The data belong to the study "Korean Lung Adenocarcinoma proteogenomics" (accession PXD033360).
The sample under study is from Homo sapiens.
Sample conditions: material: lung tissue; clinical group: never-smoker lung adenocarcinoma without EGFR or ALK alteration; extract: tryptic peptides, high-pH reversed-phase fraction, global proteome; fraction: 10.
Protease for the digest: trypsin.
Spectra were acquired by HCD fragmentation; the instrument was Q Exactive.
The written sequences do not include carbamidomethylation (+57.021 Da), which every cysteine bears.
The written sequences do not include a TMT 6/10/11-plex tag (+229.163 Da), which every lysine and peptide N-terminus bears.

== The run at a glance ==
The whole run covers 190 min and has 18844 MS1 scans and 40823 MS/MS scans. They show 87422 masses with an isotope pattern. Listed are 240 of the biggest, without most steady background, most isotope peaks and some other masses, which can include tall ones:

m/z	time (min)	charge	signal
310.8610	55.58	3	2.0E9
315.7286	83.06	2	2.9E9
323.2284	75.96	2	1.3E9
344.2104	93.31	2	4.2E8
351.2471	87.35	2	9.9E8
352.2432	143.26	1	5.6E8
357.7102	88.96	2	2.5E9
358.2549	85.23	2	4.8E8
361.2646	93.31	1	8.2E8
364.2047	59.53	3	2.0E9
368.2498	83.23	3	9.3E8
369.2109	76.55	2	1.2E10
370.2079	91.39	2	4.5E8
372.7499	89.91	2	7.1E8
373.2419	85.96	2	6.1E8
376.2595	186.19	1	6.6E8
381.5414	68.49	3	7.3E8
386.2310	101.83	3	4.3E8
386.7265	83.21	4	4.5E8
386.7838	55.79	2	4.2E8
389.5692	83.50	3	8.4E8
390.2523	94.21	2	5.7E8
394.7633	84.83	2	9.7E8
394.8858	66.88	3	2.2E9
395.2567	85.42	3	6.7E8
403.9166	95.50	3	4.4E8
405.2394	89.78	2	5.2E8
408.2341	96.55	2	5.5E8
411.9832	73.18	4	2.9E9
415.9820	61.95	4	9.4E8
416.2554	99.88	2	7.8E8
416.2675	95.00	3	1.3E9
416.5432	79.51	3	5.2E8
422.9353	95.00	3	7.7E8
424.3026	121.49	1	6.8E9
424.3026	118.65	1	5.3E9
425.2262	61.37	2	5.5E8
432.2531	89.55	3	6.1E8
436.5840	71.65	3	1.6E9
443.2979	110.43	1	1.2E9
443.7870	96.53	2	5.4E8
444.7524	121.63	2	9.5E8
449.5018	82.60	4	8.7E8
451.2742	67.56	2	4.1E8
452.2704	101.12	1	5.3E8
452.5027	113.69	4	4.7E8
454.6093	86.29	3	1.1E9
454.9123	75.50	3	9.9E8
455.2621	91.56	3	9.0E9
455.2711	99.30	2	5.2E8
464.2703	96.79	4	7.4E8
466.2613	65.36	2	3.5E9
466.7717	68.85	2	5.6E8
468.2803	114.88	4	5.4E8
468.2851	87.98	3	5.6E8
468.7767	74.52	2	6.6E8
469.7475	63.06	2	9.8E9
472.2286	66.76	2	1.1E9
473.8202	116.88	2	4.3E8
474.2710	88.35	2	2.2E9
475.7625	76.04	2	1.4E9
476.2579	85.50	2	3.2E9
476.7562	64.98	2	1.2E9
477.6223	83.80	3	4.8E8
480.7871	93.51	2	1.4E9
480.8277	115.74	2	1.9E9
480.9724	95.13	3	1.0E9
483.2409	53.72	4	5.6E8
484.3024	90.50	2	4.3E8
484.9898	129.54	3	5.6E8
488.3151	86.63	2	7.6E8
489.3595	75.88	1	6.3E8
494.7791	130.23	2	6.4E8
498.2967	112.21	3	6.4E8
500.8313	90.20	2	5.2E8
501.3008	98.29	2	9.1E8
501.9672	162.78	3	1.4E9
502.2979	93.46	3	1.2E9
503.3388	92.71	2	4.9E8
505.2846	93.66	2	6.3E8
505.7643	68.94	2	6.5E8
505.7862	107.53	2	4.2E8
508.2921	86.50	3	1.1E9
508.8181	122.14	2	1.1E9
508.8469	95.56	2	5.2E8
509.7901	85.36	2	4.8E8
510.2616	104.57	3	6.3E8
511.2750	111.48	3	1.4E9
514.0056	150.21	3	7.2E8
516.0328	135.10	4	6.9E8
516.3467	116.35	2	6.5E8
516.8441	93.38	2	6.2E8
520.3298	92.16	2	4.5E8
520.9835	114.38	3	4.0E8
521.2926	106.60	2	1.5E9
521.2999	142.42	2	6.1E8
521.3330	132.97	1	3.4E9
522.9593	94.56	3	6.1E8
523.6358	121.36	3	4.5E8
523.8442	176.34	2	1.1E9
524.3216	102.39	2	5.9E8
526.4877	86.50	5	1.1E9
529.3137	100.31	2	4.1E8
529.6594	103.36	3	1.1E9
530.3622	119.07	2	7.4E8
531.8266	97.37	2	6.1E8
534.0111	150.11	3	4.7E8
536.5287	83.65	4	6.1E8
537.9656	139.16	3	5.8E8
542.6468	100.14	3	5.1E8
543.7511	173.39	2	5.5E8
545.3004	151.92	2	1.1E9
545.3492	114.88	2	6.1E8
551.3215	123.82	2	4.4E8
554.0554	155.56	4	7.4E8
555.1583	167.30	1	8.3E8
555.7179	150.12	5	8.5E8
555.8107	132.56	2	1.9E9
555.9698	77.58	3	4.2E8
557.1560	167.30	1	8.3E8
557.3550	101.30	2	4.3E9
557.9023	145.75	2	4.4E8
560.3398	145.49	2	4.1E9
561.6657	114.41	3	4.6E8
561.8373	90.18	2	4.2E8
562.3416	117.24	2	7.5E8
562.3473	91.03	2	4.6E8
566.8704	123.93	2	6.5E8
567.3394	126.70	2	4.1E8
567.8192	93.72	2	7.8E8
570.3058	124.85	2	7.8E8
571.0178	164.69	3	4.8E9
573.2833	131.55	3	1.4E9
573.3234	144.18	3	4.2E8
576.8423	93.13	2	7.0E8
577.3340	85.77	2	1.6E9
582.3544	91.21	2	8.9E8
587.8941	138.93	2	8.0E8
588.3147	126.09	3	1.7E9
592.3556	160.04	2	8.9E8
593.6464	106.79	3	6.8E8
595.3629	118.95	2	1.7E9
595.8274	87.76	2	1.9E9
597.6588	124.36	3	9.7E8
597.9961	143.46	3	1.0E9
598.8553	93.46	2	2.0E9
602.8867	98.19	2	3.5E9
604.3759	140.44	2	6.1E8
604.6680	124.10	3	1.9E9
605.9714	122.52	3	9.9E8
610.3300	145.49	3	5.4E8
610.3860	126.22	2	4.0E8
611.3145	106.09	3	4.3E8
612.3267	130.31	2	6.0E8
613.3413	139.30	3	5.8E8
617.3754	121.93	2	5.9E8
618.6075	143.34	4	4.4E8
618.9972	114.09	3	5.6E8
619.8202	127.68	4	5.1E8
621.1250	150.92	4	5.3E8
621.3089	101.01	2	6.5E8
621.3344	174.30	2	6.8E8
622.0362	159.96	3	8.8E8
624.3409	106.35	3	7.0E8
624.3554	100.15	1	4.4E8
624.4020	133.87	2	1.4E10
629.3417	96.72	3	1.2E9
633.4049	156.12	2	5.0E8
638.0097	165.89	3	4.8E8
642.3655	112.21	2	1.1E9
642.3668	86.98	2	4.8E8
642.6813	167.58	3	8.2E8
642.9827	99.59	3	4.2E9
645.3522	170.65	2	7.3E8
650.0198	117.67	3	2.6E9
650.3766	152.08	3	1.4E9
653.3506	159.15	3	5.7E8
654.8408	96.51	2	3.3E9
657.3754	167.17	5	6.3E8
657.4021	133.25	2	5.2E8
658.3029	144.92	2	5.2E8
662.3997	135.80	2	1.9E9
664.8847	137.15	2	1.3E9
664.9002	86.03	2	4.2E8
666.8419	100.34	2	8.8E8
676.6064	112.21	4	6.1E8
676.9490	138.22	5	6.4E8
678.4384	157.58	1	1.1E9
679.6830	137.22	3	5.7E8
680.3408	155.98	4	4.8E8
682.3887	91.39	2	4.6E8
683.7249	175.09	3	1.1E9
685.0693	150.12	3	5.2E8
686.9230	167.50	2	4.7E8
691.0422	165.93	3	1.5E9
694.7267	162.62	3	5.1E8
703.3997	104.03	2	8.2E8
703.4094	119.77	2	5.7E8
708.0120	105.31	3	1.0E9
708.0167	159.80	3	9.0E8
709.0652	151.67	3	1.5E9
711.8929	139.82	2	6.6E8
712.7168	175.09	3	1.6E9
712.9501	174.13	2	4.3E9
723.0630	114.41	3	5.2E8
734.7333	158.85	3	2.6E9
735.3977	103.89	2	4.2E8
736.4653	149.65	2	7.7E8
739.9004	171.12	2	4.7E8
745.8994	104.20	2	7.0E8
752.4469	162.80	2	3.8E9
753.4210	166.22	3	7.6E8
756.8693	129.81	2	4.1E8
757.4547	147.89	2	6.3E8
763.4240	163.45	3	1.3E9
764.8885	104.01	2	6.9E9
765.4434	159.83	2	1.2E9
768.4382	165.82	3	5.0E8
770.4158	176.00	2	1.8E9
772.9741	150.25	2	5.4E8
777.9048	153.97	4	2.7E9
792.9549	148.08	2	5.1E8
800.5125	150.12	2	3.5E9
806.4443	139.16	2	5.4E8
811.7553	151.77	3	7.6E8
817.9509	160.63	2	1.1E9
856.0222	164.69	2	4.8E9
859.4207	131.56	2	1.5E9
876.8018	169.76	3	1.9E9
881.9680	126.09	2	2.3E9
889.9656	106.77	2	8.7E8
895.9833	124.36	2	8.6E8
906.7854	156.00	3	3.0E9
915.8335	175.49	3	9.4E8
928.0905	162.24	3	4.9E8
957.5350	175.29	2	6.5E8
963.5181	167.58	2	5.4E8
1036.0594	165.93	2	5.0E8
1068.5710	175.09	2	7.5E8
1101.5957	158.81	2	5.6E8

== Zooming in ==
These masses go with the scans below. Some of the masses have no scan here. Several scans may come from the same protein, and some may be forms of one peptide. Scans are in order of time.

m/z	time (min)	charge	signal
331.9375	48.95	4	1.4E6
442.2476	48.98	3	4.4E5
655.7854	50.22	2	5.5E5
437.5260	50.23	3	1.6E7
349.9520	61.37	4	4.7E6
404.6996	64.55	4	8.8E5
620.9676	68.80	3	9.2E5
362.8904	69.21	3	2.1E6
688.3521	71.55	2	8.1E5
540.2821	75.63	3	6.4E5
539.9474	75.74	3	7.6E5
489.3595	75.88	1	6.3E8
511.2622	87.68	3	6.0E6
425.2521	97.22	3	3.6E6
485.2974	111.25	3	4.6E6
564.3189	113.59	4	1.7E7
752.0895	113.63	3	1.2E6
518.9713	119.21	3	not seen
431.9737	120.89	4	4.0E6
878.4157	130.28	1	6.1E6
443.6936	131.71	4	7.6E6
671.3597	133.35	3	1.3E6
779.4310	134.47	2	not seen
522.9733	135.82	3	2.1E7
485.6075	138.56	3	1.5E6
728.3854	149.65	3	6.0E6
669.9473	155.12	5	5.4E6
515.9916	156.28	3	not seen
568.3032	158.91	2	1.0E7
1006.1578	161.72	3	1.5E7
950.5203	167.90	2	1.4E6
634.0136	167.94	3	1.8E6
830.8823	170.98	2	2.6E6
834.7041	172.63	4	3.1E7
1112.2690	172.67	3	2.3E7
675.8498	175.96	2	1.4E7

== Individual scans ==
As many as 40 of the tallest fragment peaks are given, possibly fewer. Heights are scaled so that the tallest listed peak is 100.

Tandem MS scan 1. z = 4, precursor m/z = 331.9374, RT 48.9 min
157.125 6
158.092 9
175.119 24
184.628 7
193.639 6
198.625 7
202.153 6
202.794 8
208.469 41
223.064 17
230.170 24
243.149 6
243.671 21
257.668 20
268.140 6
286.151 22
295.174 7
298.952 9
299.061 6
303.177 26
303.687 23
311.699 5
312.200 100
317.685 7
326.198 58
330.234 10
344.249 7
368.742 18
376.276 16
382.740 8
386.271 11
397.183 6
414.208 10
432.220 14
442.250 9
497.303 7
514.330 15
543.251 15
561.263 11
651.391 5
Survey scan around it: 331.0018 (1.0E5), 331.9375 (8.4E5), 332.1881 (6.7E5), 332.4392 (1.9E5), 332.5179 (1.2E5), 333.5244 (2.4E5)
Leading candidate: RQHLEEQR
Probability: 99%
From: Protein FAM50B (FAM50B, Q9Y247)
Marked peaks: 158.092 y1-NH3+, 175.119 y1+, 193.639 b1++, 230.170 tag ion, 257.668 b2++, 286.151 y2-NH3+, 303.177 y2+, 317.685 b3-NH3++, 326.198 b3++, 382.740 b4++, 386.271 b1+, 414.208 y3-H2O+, 432.220 y3+, 442.250 precursor+++, 497.303 b2-NH3+, 514.330 b2+, 543.251 y4-H2O+, 561.263 y4+, 651.391 b3+

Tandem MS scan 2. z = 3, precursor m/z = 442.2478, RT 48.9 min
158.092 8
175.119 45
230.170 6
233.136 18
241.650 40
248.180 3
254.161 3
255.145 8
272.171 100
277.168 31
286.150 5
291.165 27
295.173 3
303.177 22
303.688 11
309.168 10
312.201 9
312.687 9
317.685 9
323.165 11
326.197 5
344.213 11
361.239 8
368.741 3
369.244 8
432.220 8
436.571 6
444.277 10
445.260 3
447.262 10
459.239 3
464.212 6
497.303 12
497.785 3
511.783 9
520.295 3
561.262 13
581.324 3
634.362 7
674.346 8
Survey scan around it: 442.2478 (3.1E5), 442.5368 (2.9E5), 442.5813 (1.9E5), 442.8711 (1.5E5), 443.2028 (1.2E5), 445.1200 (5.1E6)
Same neutral mass as scan 1, at another charge and at about the same time. Recurring here: that scan's b3++, y1+, y2+, y3+ and y4+.
Leading candidate: RQHLEEQR
Probability: 99%
From: Protein FAM50B (FAM50B, Q9Y247)
Marked peaks: 158.092 y1-NH3+, 175.119 y1+, 230.170 tag ion, 286.150 y2-NH3+, 303.177 y2+, 317.685 b3-NH3++, 326.197 b3++, 432.220 y3+, 436.571 precursor-NH3+++, 447.262 b5++, 497.303 b2-NH3+, 511.783 b6++, 561.262 y4+, 634.362 b3-NH3+, 674.346 y5+

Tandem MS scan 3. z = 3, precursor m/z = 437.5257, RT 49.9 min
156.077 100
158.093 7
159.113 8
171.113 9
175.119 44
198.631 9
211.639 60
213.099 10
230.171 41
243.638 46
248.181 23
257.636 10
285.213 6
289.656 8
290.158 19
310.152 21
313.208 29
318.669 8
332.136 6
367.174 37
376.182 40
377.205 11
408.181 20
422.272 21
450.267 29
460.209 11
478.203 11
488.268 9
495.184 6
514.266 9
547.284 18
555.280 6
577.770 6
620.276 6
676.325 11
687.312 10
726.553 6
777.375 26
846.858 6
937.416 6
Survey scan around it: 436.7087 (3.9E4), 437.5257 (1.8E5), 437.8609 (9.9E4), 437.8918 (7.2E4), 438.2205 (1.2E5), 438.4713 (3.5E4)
Leading candidate: M(+15.99)HEGDEGPGH
Probability: 99%
From: Protein S100-A9 (S100A9, P06702)
Marked peaks: 156.077 y1+, 213.099 y2+, 230.171 tag ion, 257.636 b2++, 310.152 y3+, 367.174 y4+, 377.205 b1+, 408.181 b5++, 450.267 b2-CH4SO+, 478.203 y5-H2O+, 514.266 b2+, 937.416 b7-CH4SO+

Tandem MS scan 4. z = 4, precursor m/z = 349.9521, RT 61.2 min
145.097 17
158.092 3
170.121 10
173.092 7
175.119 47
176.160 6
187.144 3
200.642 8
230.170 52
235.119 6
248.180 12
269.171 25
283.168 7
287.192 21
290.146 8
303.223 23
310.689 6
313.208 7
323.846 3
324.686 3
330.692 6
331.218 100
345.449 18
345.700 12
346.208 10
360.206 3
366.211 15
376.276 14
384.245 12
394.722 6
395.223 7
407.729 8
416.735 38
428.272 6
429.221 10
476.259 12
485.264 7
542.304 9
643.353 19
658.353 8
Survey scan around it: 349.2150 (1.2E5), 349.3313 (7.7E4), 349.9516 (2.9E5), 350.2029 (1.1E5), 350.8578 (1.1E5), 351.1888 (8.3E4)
Leading candidate: TPHTATLRDR
Probability: 99%
From: Glycine--tRNA ligase (GARS1, P41250)
Marked peaks: 145.097 int. TA-CO, 158.092 y1-NH3+, 173.092 int. TA, 175.119 y1+, 230.170 tag ion, 235.119 int. PH, 283.168 b3++, 290.146 y2+, 303.223 a1+, 323.846 y8+++, 324.686 b4-H2O++, 330.692 y5++, 331.218 b1+, 345.449 precursor-H2O++++, 345.700 precursor-H2O++++ M+1, 360.206 b5-H2O++, 366.211 y6++, 407.729 y7-H2O++, 416.735 y7++, 428.272 b2+, 429.221 y3-NH3+, 476.259 y8-H2O++, 485.264 y8++, 542.304 y4-NH3+, 643.353 y5-NH3+

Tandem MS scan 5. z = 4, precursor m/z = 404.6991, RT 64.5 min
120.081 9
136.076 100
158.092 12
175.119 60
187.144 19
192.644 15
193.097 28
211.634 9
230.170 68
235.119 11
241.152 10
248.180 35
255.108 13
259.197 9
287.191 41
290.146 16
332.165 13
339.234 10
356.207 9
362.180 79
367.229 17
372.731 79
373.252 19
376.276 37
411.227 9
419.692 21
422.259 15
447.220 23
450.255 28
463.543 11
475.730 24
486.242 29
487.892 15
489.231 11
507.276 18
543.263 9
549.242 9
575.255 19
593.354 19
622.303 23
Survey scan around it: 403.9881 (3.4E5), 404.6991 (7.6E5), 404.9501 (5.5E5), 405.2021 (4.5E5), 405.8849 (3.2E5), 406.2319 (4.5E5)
Leading candidate: GYGDRDGYGRDR
Probability: 99%
From: RNA binding motif protein, X-linked-like-1 (RBMXL1, Q96E39)
Marked peaks: 136.076 imm. Y, 158.092 y1-NH3+, 175.119 y1+, 230.170 tag ion, 259.197 a1+, 287.191 b1+, 290.146 y2+, 332.165 y8+++, 362.180 y6++, 419.692 y7++, 422.259 a2+, 447.220 b6++, 450.255 b2+, 475.730 b7++, 486.242 y4-NH3+, 489.231 y8-NH3++, 507.276 b3+, 575.255 y10-NH3++, 622.303 b4+

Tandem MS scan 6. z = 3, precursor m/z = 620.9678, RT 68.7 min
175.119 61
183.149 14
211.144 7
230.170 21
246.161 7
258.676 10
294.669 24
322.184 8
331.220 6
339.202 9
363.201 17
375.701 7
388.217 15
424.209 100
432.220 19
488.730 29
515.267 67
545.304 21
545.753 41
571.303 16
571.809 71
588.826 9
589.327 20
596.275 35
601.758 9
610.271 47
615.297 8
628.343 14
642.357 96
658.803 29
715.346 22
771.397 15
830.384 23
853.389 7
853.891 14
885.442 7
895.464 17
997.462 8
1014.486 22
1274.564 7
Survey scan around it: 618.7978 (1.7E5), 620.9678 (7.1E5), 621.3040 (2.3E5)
Leading candidate: SRDSGDENEPIQER
Probability: 99%
From: Palladin (PALLD, Q8WX93)
Marked peaks: 175.119 y1+, 183.149 int. PI-CO, 211.144 int. PI, 230.170 tag ion, 294.669 b3++, 339.202 int. PIQ, 424.209 b6++, 432.220 y3+, 488.730 b7++, 545.304 y4+, 545.753 b8++, 571.303 b3-NH3+, 601.758 b9-NH3++, 610.271 b9++, 615.297 precursor-NH3+++, 642.357 y5+, 658.803 b10++, 715.346 b11++, 771.397 y6+, 830.384 b6-NH3+, 885.442 y7+, 997.462 y8-NH3+, 1014.486 y8+

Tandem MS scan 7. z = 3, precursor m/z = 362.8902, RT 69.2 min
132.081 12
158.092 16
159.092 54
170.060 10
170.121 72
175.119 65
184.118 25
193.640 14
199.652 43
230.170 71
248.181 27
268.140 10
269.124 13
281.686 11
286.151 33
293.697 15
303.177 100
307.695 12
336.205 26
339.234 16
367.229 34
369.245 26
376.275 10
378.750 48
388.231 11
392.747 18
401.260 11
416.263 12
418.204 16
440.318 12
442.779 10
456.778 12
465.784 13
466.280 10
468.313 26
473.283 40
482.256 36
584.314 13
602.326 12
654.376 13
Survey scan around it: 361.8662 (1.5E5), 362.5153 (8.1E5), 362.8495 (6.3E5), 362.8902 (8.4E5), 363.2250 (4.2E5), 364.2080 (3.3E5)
Leading candidate: RVEGLQR
Probability: 99%
From: Phosphatidylinositol-3-phosphate phosphatase MTMR1 (MTMR1, Q13613)
Marked peaks: 158.092 y1-NH3+, 175.119 y1+, 193.640 b1++, 230.170 tag ion, 286.151 y2-NH3+, 303.177 y2+, 307.695 b3++, 336.205 b4++, 392.747 b5++, 416.263 y3+, 456.778 b6++, 468.313 b2-NH3+, 473.283 y4+, 584.314 y5-H2O+, 602.326 y5+, 654.376 b4-NH3+

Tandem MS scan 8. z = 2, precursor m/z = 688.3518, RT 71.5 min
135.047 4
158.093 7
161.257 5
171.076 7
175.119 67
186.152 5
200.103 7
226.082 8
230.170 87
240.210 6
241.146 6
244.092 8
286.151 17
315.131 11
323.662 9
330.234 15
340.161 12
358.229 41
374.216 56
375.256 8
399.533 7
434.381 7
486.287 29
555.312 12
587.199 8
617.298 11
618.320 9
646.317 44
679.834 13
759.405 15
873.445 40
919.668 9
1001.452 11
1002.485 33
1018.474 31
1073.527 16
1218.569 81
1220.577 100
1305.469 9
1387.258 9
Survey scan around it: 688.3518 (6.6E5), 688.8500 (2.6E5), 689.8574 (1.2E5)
Leading candidate: QQCINEAQR
Probability: 99%
From: Coatomer subunit epsilon (COPE, O14579)
Marked peaks: 158.093 y1-NH3+, 175.119 y1+, 200.103 int. AQ, 226.082 int. NE-H2O, 230.170 tag ion, 244.092 int. NE, 286.151 y2-NH3+, 315.131 int. NEA, 330.234 a1+, 358.229 b1+, 374.216 y3+, 486.287 b2+, 617.298 y5+, 618.320 a3+, 646.317 b3+, 679.834 precursor-NH3++, 759.405 b4+, 873.445 b5+, 1001.452 y8-NH3+, 1002.485 b6+, 1018.474 y8+, 1073.527 b7+

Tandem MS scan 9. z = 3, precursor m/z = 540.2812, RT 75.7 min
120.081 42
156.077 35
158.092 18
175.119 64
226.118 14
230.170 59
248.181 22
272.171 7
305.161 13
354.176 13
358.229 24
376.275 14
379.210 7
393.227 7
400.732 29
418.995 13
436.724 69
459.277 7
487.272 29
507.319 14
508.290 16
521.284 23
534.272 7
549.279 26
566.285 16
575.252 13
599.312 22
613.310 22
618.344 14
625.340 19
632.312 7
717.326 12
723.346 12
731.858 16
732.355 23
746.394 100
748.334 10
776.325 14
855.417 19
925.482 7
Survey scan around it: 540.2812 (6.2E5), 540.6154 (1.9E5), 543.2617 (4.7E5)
Leading candidate: QENRDPQQAFR isolated at M+1
Probability: 99%
From: Coiled-coil domain-containing protein 181 (CCDC181, Q5TID7)
Marked peaks: 120.081 imm. F, 158.092 y1-NH3+, 175.119 y1+, 226.118 int. PQ, 230.170 tag ion, 305.161 y2-NH3+, 354.176 int. PQQ, 358.229 b1+, 379.210 b4++, 393.227 y3+, 436.724 b5++, 459.277 a2+, 487.272 b2+, 521.284 y4+, 534.272 precursor-NH3+++, 549.279 b7++, 566.285 y9++, 613.310 b8++, 632.312 y5-NH3+, 746.394 y6+, 855.417 b5-NH3+

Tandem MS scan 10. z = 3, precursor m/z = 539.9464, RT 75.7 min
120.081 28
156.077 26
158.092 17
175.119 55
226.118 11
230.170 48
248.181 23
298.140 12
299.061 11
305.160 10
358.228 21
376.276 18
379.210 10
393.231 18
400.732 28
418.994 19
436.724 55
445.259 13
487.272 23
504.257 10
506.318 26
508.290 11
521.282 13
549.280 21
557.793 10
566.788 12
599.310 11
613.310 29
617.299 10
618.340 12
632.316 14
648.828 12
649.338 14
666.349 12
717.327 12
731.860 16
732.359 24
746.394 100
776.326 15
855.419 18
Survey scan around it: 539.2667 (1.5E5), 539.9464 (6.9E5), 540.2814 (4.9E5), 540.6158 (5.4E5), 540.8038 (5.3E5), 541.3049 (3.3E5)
Leading candidate: QENRDPQQAFR
Probability: 99%
From: Coiled-coil domain-containing protein 181 (CCDC181, Q5TID7)
Marked peaks: 120.081 imm. F, 158.092 y1-NH3+, 175.119 y1+, 226.118 int. PQ, 230.170 tag ion, 305.160 y2-NH3+, 358.228 b1+, 379.210 b4++, 436.724 b5++, 487.272 b2+, 504.257 y4-NH3+, 521.282 y4+, 549.280 b7++, 613.310 b8++, 632.316 y5-NH3+, 648.828 b9++, 649.338 y5+, 746.394 y6+, 855.419 b5-NH3+

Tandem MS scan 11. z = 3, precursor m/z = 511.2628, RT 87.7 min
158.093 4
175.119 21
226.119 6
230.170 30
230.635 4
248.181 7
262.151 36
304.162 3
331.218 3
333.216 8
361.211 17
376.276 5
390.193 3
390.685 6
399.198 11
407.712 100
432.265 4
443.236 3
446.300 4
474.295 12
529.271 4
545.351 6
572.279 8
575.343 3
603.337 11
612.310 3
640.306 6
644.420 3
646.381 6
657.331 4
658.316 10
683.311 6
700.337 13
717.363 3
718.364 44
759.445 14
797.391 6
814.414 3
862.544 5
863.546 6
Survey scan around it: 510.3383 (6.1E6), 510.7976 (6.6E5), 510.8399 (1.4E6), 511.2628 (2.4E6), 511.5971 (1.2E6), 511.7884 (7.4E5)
Leading candidate: MLEDPQERER
Probability: 99%
From: Probable ATP-dependent RNA helicase DDX23 (DDX23, Q9BUQ8)
Marked peaks: 158.093 y1-NH3+, 175.119 y1+, 226.119 int. PQ, 230.170 tag ion, 230.635 y3++, 304.162 y2+, 333.216 a1+, 361.211 b1+, 399.198 y6-NH3++, 407.712 y6++, 443.236 y3-NH3+, 446.300 a2+, 474.295 b2+, 572.279 y4-NH3+, 575.343 a3+, 603.337 b3+, 640.306 int. PQERE, 700.337 y5-NH3+, 717.363 y5+, 718.364 b4+, 797.391 y6-NH3+, 814.414 y6+

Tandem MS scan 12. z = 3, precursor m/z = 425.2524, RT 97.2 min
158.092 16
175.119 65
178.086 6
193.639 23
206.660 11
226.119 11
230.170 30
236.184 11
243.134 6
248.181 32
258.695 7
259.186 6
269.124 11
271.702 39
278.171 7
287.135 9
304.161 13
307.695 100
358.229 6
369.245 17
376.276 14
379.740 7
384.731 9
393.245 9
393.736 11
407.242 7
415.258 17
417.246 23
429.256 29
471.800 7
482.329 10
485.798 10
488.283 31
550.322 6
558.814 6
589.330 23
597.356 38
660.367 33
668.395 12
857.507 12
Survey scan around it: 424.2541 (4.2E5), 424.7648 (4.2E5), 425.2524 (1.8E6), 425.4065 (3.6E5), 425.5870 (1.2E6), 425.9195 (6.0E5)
Leading candidate: RLDATALER
Probability: 99%
From: Rho guanine nucleotide exchange factor 11 (ARHGEF11, O15085)
Marked peaks: 158.092 y1-NH3+, 175.119 y1+, 193.639 b1++, 230.170 tag ion, 243.134 int. LE, 287.135 y2-NH3+, 304.161 y2+, 307.695 b3++, 384.731 b5-H2O++, 393.736 b5++, 417.246 y3+, 429.256 b6++, 482.329 b2-NH3+, 485.798 b7++, 488.283 y4+, 550.322 b8++, 589.330 y5+, 597.356 b3-NH3+, 660.367 y6+, 668.395 b4-NH3+, 857.507 b6+

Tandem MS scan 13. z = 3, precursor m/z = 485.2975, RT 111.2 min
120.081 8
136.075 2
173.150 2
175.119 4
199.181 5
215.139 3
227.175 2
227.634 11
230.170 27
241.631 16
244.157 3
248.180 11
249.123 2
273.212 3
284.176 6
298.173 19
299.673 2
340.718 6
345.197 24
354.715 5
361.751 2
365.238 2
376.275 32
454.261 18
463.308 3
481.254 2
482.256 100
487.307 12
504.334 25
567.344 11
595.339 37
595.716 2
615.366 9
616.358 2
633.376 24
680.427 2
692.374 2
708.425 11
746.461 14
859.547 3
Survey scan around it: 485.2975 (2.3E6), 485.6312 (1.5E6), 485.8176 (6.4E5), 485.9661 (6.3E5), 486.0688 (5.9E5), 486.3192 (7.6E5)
Leading candidate: DHLLLEQK
Probability: 99%
From: Hamartin (TSC1, Q92574)
Marked peaks: 199.181 int. LL-CO, 227.175 int. LL, 230.170 tag ion, 241.631 b2++, 244.157 y2-NH3++, 298.173 b3++, 345.197 b1+, 354.715 b4++, 376.275 y1+, 454.261 a2+, 482.256 b2+, 487.307 y2-NH3+, 504.334 y2+, 567.344 a3+, 595.339 b3+, 615.366 y3-H2O+, 633.376 y3+, 680.427 a4+, 708.425 b4+, 746.461 y4+, 859.547 y5+

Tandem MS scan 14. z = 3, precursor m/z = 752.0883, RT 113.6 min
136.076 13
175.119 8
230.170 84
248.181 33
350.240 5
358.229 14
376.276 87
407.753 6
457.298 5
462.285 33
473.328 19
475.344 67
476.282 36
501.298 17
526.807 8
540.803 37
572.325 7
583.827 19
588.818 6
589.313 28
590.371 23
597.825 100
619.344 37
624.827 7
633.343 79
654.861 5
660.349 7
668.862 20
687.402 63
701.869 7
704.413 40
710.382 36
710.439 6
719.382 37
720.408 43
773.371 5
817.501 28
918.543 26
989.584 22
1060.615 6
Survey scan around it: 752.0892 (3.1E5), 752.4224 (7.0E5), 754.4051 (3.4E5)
Leading candidate: RDLLSHENAATLNDVK
Probability: 99%
From: Calcium uniporter protein, mitochondrial (MCU, Q8NE86)
Marked peaks: 230.170 tag ion, 376.276 y1+, 407.753 b5++, 475.344 y2+, 476.282 b6++, 501.298 b2+, 540.803 b7++, 588.818 b8-H2O++, 589.313 b8-NH3++, 590.371 y3+, 597.825 b8++, 624.827 b9-NH3++, 633.343 b9++, 660.349 b10-NH3++, 668.862 b10++, 704.413 y4+, 710.382 b11-H2O++, 710.439 b4-NH3+, 719.382 b11++, 817.501 y5+, 918.543 y6+, 989.584 y7+, 1060.615 y8+

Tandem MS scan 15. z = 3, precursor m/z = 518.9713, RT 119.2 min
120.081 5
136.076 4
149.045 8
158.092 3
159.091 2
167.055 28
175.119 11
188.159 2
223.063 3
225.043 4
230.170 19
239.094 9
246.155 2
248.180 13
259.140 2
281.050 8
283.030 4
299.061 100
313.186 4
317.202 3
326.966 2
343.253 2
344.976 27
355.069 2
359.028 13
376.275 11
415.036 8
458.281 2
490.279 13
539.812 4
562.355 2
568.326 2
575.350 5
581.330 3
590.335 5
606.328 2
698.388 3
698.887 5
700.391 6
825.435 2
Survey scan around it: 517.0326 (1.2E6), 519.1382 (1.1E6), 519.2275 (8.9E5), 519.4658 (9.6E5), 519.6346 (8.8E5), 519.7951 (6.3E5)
Leading candidate: unknown

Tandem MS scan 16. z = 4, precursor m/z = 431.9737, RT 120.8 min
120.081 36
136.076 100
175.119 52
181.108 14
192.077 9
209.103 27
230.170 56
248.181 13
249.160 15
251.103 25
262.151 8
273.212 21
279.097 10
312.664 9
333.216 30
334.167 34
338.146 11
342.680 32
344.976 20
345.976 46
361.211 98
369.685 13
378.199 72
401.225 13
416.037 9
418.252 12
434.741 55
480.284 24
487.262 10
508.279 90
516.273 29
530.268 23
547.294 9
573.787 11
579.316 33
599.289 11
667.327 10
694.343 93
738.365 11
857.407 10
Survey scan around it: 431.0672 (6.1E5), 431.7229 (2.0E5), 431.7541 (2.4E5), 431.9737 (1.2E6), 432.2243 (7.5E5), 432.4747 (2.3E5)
Leading candidate: MFADYLAHESRR
Probability: 99%
From: Coatomer subunit epsilon (COPE, O14579)
Marked peaks: 120.081 imm. F, 136.076 imm. Y, 175.119 y1+, 181.108 int. AH-CO, 209.103 int. AH, 230.170 tag ion, 251.103 int. DY-CO, 279.097 int. DY, 333.216 a1+, 334.167 y5-NH3++, 338.146 int. AHE, 342.680 y5++, 361.211 b1+, 369.685 y6-NH3++, 378.199 y6++, 401.225 y3-NH3+, 418.252 y3+, 434.741 y7++, 480.284 a2+, 508.279 b2+, 516.273 y8++, 530.268 y4-NH3+, 547.294 y4+, 573.787 y9++, 579.316 b3+, 667.327 y5-NH3+, 694.343 b4+, 738.365 y6-NH3+, 857.407 b5+

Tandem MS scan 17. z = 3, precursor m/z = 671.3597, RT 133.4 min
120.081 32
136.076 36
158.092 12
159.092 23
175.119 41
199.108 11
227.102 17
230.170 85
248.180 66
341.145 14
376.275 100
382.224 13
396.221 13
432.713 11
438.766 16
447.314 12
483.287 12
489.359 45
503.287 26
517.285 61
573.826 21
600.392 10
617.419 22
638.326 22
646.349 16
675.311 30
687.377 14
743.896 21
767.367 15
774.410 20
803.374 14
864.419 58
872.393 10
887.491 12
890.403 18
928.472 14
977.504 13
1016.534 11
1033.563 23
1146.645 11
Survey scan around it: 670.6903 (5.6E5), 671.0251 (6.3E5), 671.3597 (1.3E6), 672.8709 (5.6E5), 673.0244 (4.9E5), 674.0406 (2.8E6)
Leading candidate: NRYQLEIPENFTTR isolated at M+2
Probability: 99%
From: DNA mismatch repair protein Msh6 (MSH6, P52701)
Marked peaks: 120.081 imm. F, 136.076 imm. Y, 158.092 y1-NH3+, 175.119 y1+, 199.108 int. PE-CO, 227.102 int. PE, 230.170 tag ion, 341.145 int. PEN, 396.221 b4++, 432.713 y7++, 483.287 b2-NH3+, 517.285 b6++, 573.826 b7++, 638.326 y5+, 646.349 b3-NH3+, 743.896 b10++, 767.367 y6+, 774.410 b4-NH3+, 864.419 y7+, 887.491 b5-NH3+, 977.504 y8+, 1016.534 b6-NH3+, 1033.563 b6+, 1146.645 b7+

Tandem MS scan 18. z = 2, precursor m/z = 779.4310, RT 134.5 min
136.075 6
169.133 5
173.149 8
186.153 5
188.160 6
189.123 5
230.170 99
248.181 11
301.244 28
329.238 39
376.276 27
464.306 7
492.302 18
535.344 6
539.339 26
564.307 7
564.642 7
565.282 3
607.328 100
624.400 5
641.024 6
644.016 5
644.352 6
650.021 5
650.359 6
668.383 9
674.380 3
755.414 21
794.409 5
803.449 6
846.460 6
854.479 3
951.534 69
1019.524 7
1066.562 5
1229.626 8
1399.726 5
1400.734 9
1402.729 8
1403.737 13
Leading candidate: VYDPVSEYK
Probability: 99%
From: Phosphatidylinositol-3-phosphate phosphatase MTMR1 (MTMR1, Q13613)
Marked peaks: 136.075 imm. Y, 230.170 tag ion, 301.244 a1+, 329.238 b1+, 376.276 y1+, 464.306 a2+, 492.302 b2+, 539.339 y2+, 607.328 b3+, 668.383 y3+, 755.414 y4+, 803.449 b5+, 854.479 y5+, 951.534 y6+, 1019.524 b7+, 1066.562 y7+, 1229.626 y8+

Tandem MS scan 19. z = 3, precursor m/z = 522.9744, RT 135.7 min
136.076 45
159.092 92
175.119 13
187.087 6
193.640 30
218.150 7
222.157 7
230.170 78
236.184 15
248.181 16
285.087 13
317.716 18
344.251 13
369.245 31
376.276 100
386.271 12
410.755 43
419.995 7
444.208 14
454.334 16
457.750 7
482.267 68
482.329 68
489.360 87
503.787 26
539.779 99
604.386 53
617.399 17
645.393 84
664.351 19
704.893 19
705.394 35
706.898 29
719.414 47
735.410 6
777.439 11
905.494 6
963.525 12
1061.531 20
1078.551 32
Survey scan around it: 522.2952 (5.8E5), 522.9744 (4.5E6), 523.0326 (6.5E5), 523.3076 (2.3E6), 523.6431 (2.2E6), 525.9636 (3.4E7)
Leading candidate: RLYWDDLK
Probability: 99%
From: Transferrin receptor protein 1 (TFRC, P02786)
Marked peaks: 136.076 imm. Y, 159.092 imm. W, 193.640 b1++, 230.170 tag ion, 376.276 y1+, 386.271 b1+, 482.267 b5++, 482.329 b2-NH3+, 489.360 y2+, 539.779 b6++, 604.386 y3+, 645.393 b3-NH3+, 719.414 y4+, 905.494 y5+, 963.525 b5+, 1061.531 b6-NH3+, 1078.551 b6+

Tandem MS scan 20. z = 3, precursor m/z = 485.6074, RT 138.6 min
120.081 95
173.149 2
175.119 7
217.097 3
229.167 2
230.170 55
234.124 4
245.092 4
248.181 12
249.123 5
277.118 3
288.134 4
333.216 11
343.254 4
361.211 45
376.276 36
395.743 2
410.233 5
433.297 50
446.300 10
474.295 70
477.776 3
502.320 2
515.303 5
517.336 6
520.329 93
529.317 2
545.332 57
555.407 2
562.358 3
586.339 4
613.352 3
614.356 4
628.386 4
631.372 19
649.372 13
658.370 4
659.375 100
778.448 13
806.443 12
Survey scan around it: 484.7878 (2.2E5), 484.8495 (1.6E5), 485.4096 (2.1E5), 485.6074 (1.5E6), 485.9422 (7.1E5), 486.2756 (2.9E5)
Leading candidate: MLANFESGK
Probability: 99%
From: Probable ATP-dependent RNA helicase DDX23 (DDX23, Q9BUQ8)
Marked peaks: 120.081 imm. F, 230.170 tag ion, 249.123 int. FE-CO, 277.118 int. FE, 333.216 a1+, 361.211 b1+, 376.276 y1+, 433.297 y2+, 446.300 a2+, 474.295 b2+, 502.320 y3-H2O+, 517.336 a3+, 520.329 y3+, 545.332 b3+, 649.372 y4+, 659.375 b4+, 778.448 a5+, 806.443 b5+

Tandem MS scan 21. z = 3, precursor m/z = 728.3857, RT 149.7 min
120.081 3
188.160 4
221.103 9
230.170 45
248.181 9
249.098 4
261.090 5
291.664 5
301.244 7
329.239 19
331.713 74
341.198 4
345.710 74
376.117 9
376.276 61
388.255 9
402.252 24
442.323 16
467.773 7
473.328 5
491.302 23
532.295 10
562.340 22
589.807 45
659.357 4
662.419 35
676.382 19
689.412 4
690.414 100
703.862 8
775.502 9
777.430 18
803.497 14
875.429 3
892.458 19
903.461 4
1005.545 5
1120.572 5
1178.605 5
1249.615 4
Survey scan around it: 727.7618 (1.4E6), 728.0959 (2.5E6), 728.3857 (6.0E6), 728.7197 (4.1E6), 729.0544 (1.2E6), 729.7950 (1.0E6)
Leading candidate: VIE(-18.01)HIMEDLDTNADK
Probability: 90%
From: Protein S100-A9 (S100A9, P06702)
Marked peaks: 221.103 int. E(-18.01)H-CO, 230.170 tag ion, 249.098 int. E(-18.01)H, 261.090 int. ME, 301.244 a1+, 329.239 b1+, 345.710 b4++, 376.117 int. MED, 376.276 y1+, 402.252 b5++, 442.323 b2+, 467.773 b6++, 491.302 y2+, 532.295 b7++, 562.340 y3+, 589.807 b8++, 659.357 y4-NH3+, 662.419 a4+, 676.382 y4+, 690.414 b4+, 703.862 b10++, 775.502 a5+, 777.430 y5+, 803.497 b5+, 875.429 y6-NH3+, 892.458 y6+, 1005.545 y7+, 1120.572 y8+, 1178.605 b8+, 1249.615 y9+

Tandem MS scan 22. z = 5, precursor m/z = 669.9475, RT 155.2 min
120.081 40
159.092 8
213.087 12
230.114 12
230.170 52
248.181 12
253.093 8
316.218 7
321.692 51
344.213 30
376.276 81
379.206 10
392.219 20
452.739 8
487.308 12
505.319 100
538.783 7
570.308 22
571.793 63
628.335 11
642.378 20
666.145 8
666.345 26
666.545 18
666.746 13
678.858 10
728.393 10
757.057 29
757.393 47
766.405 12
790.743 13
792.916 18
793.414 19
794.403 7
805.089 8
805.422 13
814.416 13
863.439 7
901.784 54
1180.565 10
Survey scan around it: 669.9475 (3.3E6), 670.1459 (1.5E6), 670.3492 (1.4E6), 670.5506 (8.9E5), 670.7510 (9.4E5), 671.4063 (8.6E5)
Leading candidate: NPEGRFPDLTVELNRWDTAFDHEK isolated at M+1
Probability: 98%
From: DNA mismatch repair protein Msh6 (MSH6, P52701)
Marked peaks: 120.081 imm. F, 159.092 imm. W, 213.087 int. PD, 230.170 tag ion, 253.093 int. DH, 316.218 a1+, 321.692 y3++, 344.213 b1+, 376.276 y1+, 379.206 y4++, 392.219 b5++, 452.739 y5++, 487.308 y2-H2O+, 505.319 y2+, 538.783 y7++, 570.308 b3+, 571.793 b8++, 628.335 b9++, 642.378 y3+, 666.145 precursor-H2O^5, 666.345 precursor-NH3^5, 666.545 precursor-NH3^5 M+1, 666.746 precursor-NH3^5 M+2, 678.858 b10++, 728.393 b11++, 757.057 b17+++, 757.393 b17+++ M+1, 766.405 b5-NH3+, 790.743 b18+++, 792.916 b12++, 793.414 b12++ M+1, 814.416 b19+++, 863.439 b20+++, 901.784 b21+++

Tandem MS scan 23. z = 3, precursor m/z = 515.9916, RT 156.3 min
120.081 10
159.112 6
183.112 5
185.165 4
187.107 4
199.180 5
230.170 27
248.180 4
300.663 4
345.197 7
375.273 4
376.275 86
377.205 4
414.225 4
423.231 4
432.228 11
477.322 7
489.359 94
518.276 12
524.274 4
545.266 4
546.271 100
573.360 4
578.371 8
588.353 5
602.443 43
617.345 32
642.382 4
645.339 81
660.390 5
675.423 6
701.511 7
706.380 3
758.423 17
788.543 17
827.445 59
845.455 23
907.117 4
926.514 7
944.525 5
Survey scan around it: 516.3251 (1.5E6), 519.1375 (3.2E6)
Leading candidate: DSNVLSVIIK
Probability: 99%
From: Translation initiation factor IF-2, mitochondrial (MTIF2, P46199)
Marked peaks: 159.112 int. SV-CO, 187.107 int. SV, 230.170 tag ion, 345.197 b1+, 376.275 y1+, 432.228 b2+, 489.359 y2+, 518.276 a3+, 546.271 b3+, 602.443 y3+, 617.345 a4+, 645.339 b4+, 701.511 y4+, 758.423 b5+, 788.543 y5+, 827.445 b6-H2O+, 845.455 b6+, 926.514 b7-H2O+, 944.525 b7+

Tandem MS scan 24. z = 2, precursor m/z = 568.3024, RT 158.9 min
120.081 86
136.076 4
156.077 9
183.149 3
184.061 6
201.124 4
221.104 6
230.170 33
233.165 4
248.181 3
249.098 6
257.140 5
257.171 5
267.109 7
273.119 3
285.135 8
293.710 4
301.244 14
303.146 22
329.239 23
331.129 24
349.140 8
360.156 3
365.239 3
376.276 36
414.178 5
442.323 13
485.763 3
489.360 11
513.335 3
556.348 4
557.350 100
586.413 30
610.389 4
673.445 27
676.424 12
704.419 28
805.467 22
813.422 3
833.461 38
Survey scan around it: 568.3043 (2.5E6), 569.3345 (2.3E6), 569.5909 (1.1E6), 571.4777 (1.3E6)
Leading candidate: VLDFEHF
Probability: 98%
From: Myosin light polypeptide 6 (MYL6, P60660)
Marked peaks: 120.081 imm. F, 230.170 tag ion, 249.098 int. EH-H2O, 267.109 int. EH, 285.135 y2-H2O+, 301.244 a1+, 303.146 y2+, 329.239 b1+, 414.178 y3-H2O+, 442.323 b2+, 485.763 b6++, 557.350 b3+, 676.424 a4+, 704.419 b4+, 805.467 a5+, 833.461 b5+

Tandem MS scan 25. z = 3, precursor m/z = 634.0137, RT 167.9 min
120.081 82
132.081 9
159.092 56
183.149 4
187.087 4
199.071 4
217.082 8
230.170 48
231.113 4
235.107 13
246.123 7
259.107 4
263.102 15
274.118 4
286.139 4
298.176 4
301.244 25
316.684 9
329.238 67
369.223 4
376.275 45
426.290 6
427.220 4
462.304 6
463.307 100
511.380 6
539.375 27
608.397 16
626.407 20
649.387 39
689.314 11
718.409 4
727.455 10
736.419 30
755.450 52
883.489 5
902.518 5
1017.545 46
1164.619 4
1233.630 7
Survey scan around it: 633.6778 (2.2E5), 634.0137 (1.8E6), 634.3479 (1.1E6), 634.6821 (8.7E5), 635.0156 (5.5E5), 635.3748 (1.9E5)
Leading candidate: VPLSEFDFSWSK
Probability: 99%
From: ATP-dependent RNA helicase DDX18 (DDX18, Q9NVP1)
Marked peaks: 120.081 imm. F, 159.092 imm. W, 199.071 int. SE-H2O, 217.082 int. SE, 230.170 tag ion, 235.107 int. FS, 246.123 int. SW-CO, 263.102 int. FD, 274.118 int. SW, 298.176 int. PLS, 301.244 a1+, 316.684 y3-NH3++, 329.238 b1+, 376.275 y1+, 426.290 b2+, 427.220 int. PLSE, 463.307 y2+, 511.380 a3+, 539.375 b3+, 608.397 b4-H2O+, 626.407 b4+, 649.387 y3+, 689.314 int. PLSEFD, 718.409 y4-H2O+, 727.455 a5+, 736.419 y4+, 755.450 b5+, 883.489 y5+, 902.518 b6+, 1017.545 b7+, 1164.619 b8+, 1233.630 b9-H2O+

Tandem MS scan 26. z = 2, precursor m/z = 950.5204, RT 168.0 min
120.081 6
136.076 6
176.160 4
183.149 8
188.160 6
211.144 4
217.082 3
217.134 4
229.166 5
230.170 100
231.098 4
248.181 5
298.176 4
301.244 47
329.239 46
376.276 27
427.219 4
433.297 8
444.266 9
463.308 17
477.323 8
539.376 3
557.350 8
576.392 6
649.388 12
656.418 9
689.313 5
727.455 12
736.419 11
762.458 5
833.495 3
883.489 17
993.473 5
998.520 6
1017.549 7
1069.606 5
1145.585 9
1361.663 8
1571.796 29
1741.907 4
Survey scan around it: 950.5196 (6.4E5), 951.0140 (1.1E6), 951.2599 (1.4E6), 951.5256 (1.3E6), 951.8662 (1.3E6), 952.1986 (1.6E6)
Same neutral mass as scan 25, in a different charge state and at about the same time. The peaks in common include that scan's b1+, b3+, b7+, y1+, y2+, y3+, y4+ and y5+.
Leading candidate: VPLSEFDFSWSK
Probability: 99%
From: ATP-dependent RNA helicase DDX18 (DDX18, Q9NVP1)
Marked peaks: 120.081 imm. F, 183.149 int. PL-CO, 211.144 int. PL, 217.082 int. SE, 230.170 tag ion, 298.176 int. PLS, 301.244 a1+, 329.239 b1+, 376.276 y1+, 427.219 int. PLSE, 463.308 y2+, 539.376 b3+, 649.388 y3+, 689.313 int. PLSEFD, 736.419 y4+, 883.489 y5+, 998.520 y6+, 1017.549 b7+, 1145.585 y7+, 1361.663 y9+, 1571.796 y11+

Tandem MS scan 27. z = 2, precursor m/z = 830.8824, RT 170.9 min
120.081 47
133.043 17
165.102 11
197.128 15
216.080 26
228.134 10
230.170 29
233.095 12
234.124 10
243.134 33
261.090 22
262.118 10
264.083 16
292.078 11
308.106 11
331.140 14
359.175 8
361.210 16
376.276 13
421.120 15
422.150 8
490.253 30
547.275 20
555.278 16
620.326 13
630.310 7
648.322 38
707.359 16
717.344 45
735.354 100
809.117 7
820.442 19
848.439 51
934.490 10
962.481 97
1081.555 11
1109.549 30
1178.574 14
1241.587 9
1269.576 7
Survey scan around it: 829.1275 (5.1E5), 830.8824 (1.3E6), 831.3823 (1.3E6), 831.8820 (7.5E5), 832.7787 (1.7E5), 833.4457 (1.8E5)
Leading candidate: MEGTSINFCMEL
Probability: 99%
From: Sulfotransferase 1C2 (SULT1C2, O00338)
Marked peaks: 120.081 imm. F, 133.043 imm. C(cam), 228.134 int. IN, 230.170 tag ion, 233.095 int. ME-CO, 234.124 int. NF-CO, 243.134 y2-H2O+, 261.090 int. ME, 262.118 int. NF, 264.083 int. CM-CO, 292.078 int. CM, 308.106 int. FC, 361.210 b1+, 421.120 int. CME, 422.150 int. NFC, 490.253 b2+, 547.275 b3+, 620.326 a4+, 630.310 b4-H2O+, 648.322 b4+, 707.359 a5+, 717.344 b5-H2O+, 735.354 b5+, 820.442 a6+, 848.439 b6+, 934.490 a7+, 962.481 b7+, 1081.555 a8+, 1109.549 b8+, 1241.587 a9+, 1269.576 b9+

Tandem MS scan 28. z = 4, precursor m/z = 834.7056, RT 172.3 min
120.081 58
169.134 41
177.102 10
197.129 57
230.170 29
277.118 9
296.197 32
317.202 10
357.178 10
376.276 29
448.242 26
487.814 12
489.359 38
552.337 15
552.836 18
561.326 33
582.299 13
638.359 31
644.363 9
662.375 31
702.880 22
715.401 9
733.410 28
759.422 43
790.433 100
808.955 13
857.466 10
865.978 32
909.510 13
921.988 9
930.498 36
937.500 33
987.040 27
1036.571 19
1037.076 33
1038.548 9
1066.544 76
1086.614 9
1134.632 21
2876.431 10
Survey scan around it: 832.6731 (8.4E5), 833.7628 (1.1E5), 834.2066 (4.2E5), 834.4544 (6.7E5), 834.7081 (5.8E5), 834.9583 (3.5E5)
Leading candidate: SMITAGFEPVVIENVLEGDELRTDLK isolated at M+2
Probability: 99%
From: O-phosphoseryl-tRNA(Sec) selenium transferase (SEPSECS, Q9HD40)
Marked peaks: 120.081 imm. F, 169.134 int. PV-CO, 197.129 int. PV, 230.170 tag ion, 277.118 int. FE, 296.197 int. PVV, 317.202 b1+, 357.178 int. IEN, 376.276 y1+, 448.242 b2+, 487.814 y6++, 489.359 y2+, 552.337 y7++, 552.836 y7++ M+1, 561.326 b3+, 638.359 y9++, 644.363 b4-H2O+, 662.375 b4+, 702.880 y10++, 715.401 b5-H2O+, 733.410 b5+, 759.422 y11++, 790.433 b6+, 808.955 y12++, 857.466 y13-NH3++, 865.978 y13++, 909.510 a7+, 921.988 y14-NH3++, 930.498 y14++, 937.500 b7+, 987.040 y15++, 1036.571 y16++, 1037.076 y16++ M+1, 1038.548 a8+, 1066.544 b8+, 1134.632 y18++

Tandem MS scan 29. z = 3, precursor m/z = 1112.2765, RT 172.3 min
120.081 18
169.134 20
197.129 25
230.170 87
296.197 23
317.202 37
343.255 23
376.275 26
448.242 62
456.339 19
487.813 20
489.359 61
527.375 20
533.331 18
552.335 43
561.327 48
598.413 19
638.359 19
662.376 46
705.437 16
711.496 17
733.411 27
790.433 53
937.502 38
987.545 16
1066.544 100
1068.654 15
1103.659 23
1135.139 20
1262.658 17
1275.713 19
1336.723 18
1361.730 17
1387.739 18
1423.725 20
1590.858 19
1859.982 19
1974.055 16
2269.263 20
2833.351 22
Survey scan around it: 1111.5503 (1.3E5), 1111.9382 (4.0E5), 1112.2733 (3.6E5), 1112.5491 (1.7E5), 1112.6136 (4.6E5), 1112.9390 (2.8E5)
Leading candidate: SMITAGFEPVVIEN(+0.98)VLEGDELRTDLK
Probability: 70%
Lower-ranked matches: SMITAGFEPVVIENVLEGDELRTDLK isolated at M+1 (confidence 20%)
The 1 Da shift has two readings: isotope or deamidation.
From: O-phosphoseryl-tRNA(Sec) selenium transferase (SEPSECS, Q9HD40)
Marked peaks for the leading candidate: 120.081 imm. F, 169.134 int. PV-CO, 197.129 int. PV, 230.170 tag ion, 296.197 int. PVV, 317.202 b1+, 376.275 y1+, 448.242 b2+, 487.813 y6++, 489.359 y2+, 533.331 a3+, 552.335 y7++, 561.327 b3+, 638.359 y9++, 662.376 b4+, 705.437 y4+, 733.411 b5+, 790.433 b6+, 937.502 b7+, 1066.544 b8+, 1103.659 y7+, 1135.139 y18++, 1262.658 b10+, 1275.713 y9+, 1361.730 b11+, 1387.739 y23++, 1423.725 b24++, 1974.055 y15+, 2269.263 y18+

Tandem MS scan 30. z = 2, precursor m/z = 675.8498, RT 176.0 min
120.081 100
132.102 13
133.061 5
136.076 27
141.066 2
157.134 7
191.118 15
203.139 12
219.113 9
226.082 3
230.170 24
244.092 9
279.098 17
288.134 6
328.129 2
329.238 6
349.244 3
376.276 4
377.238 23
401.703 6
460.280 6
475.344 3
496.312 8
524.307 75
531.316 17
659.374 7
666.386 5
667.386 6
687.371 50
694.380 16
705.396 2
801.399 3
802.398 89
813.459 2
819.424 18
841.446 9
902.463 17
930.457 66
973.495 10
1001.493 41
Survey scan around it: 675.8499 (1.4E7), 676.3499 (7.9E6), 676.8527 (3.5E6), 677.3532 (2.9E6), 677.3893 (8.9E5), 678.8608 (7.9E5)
Leading candidate: FFYDQAFAI
Probability: 99%
From: Glycine--tRNA ligase (GARS1, P41250)
Marked peaks: 120.081 imm. F, 132.102 y1+, 136.076 imm. Y, 191.118 int. AF-CO, 203.139 y2+, 219.113 int. AF, 230.170 tag ion, 244.092 int. DQ, 279.098 int. YD, 349.244 a1+, 377.238 b1+, 496.312 a2+, 524.307 b2+, 659.374 a3+, 687.371 b3+, 802.398 b4+, 902.463 a5+, 930.457 b5+, 973.495 a6+, 1001.493 b6+

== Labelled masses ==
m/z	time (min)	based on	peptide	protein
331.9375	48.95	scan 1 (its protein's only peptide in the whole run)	RQHLEEQR	FAM50B (rests on one peptide)
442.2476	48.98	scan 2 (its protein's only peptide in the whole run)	RQHLEEQR	FAM50B (rests on one peptide)
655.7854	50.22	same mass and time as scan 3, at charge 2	M(+15.99)HEGDEGPGH	S100A9
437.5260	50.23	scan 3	M(+15.99)HEGDEGPGH	S100A9
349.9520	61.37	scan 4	TPHTATLRDR	GARS1
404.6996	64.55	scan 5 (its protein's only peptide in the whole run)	GYGDRDGYGRDR	RBMXL1 (rests on one peptide)
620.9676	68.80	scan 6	SRDSGDENEPIQER	PALLD
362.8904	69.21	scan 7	RVEGLQR	MTMR1
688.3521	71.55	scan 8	QQCINEAQR	COPE
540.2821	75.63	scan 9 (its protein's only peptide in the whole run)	QENRDPQQAFR isolated at M+1	CCDC181 (rests on one peptide)
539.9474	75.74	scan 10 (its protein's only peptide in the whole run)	QENRDPQQAFR	CCDC181 (rests on one peptide)
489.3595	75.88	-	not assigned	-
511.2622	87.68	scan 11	MLEDPQERER	DDX23
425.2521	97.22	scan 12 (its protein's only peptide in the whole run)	RLDATALER	ARHGEF11 (rests on one peptide)
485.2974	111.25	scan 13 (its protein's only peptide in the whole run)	DHLLLEQK	TSC1 (rests on one peptide)
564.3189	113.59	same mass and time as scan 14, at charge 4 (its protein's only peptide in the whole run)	RDLLSHENAATLNDVK	MCU (rests on one peptide)
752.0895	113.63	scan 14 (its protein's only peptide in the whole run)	RDLLSHENAATLNDVK	MCU (rests on one peptide)
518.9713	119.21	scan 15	not assigned	-
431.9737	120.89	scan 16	MFADYLAHESRR	COPE
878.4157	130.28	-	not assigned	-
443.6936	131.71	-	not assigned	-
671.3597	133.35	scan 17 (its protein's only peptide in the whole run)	NRYQLEIPENFTTR isolated at M+2	MSH6 (rests on one peptide)
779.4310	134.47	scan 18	VYDPVSEYK	MTMR1
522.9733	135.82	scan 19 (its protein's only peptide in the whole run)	RLYWDDLK	TFRC (rests on one peptide)
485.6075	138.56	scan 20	MLANFESGK	DDX23
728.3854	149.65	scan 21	VIE(-18.01)HIMEDLDTNADK	S100A9
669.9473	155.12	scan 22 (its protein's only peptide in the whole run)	NPEGRFPDLTVELNRWDTAFDHEK isolated at M+1	MSH6 (rests on one peptide)
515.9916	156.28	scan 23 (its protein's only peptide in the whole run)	DSNVLSVIIK	MTIF2 (rests on one peptide)
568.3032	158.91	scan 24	VLDFEHF	MYL6
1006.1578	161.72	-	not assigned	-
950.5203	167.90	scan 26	VPLSEFDFSWSK	DDX18
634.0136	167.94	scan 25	VPLSEFDFSWSK	DDX18
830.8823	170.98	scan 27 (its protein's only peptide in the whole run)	MEGTSINFCMEL	SULT1C2 (rests on one peptide)
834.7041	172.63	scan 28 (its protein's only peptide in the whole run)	SMITAGFEPVVIENVLEGDELRTDLK isolated at M+2	SEPSECS (rests on one peptide)
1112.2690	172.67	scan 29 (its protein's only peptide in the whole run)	SMITAGFEPVVIEN(+0.98)VLEGDELRTDLK (uncertain)	SEPSECS (rests on one peptide)
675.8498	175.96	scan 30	FFYDQAFAI	GARS1

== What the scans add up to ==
- Scans 3 and 21: 2 peptides of Protein S100-A9 (S100A9, P06702). These scans cover residues 58-72 and 94-103 of its 114 residues.
- Scans 4 and 30: 2 peptides of Glycine--tRNA ligase (GARS1, P41250). These scans cover residues 132-140 and 680-689 of its 739 residues.
- Scans 7 and 18: 2 peptides of Phosphatidylinositol-3-phosphate phosphatase MTMR1 (MTMR1, Q13613). These scans cover residues 229-237 and 631-637 of its 665 residues.
- Scans 8 and 16: 2 peptides of Coatomer subunit epsilon (COPE, O14579). These scans cover residues 32-40 and 86-97 of its 308 residues.
- Scans 11 and 20: 2 peptides of Probable ATP-dependent RNA helicase DDX23 (DDX23, Q9BUQ8). These scans cover residues 205-214 and 588-596 of its 820 residues.
- Scans 17 and 22: 2 peptides of DNA mismatch repair protein Msh6 (MSH6, P52701). These scans cover residues 897-920 and 975-988 of its 1360 residues.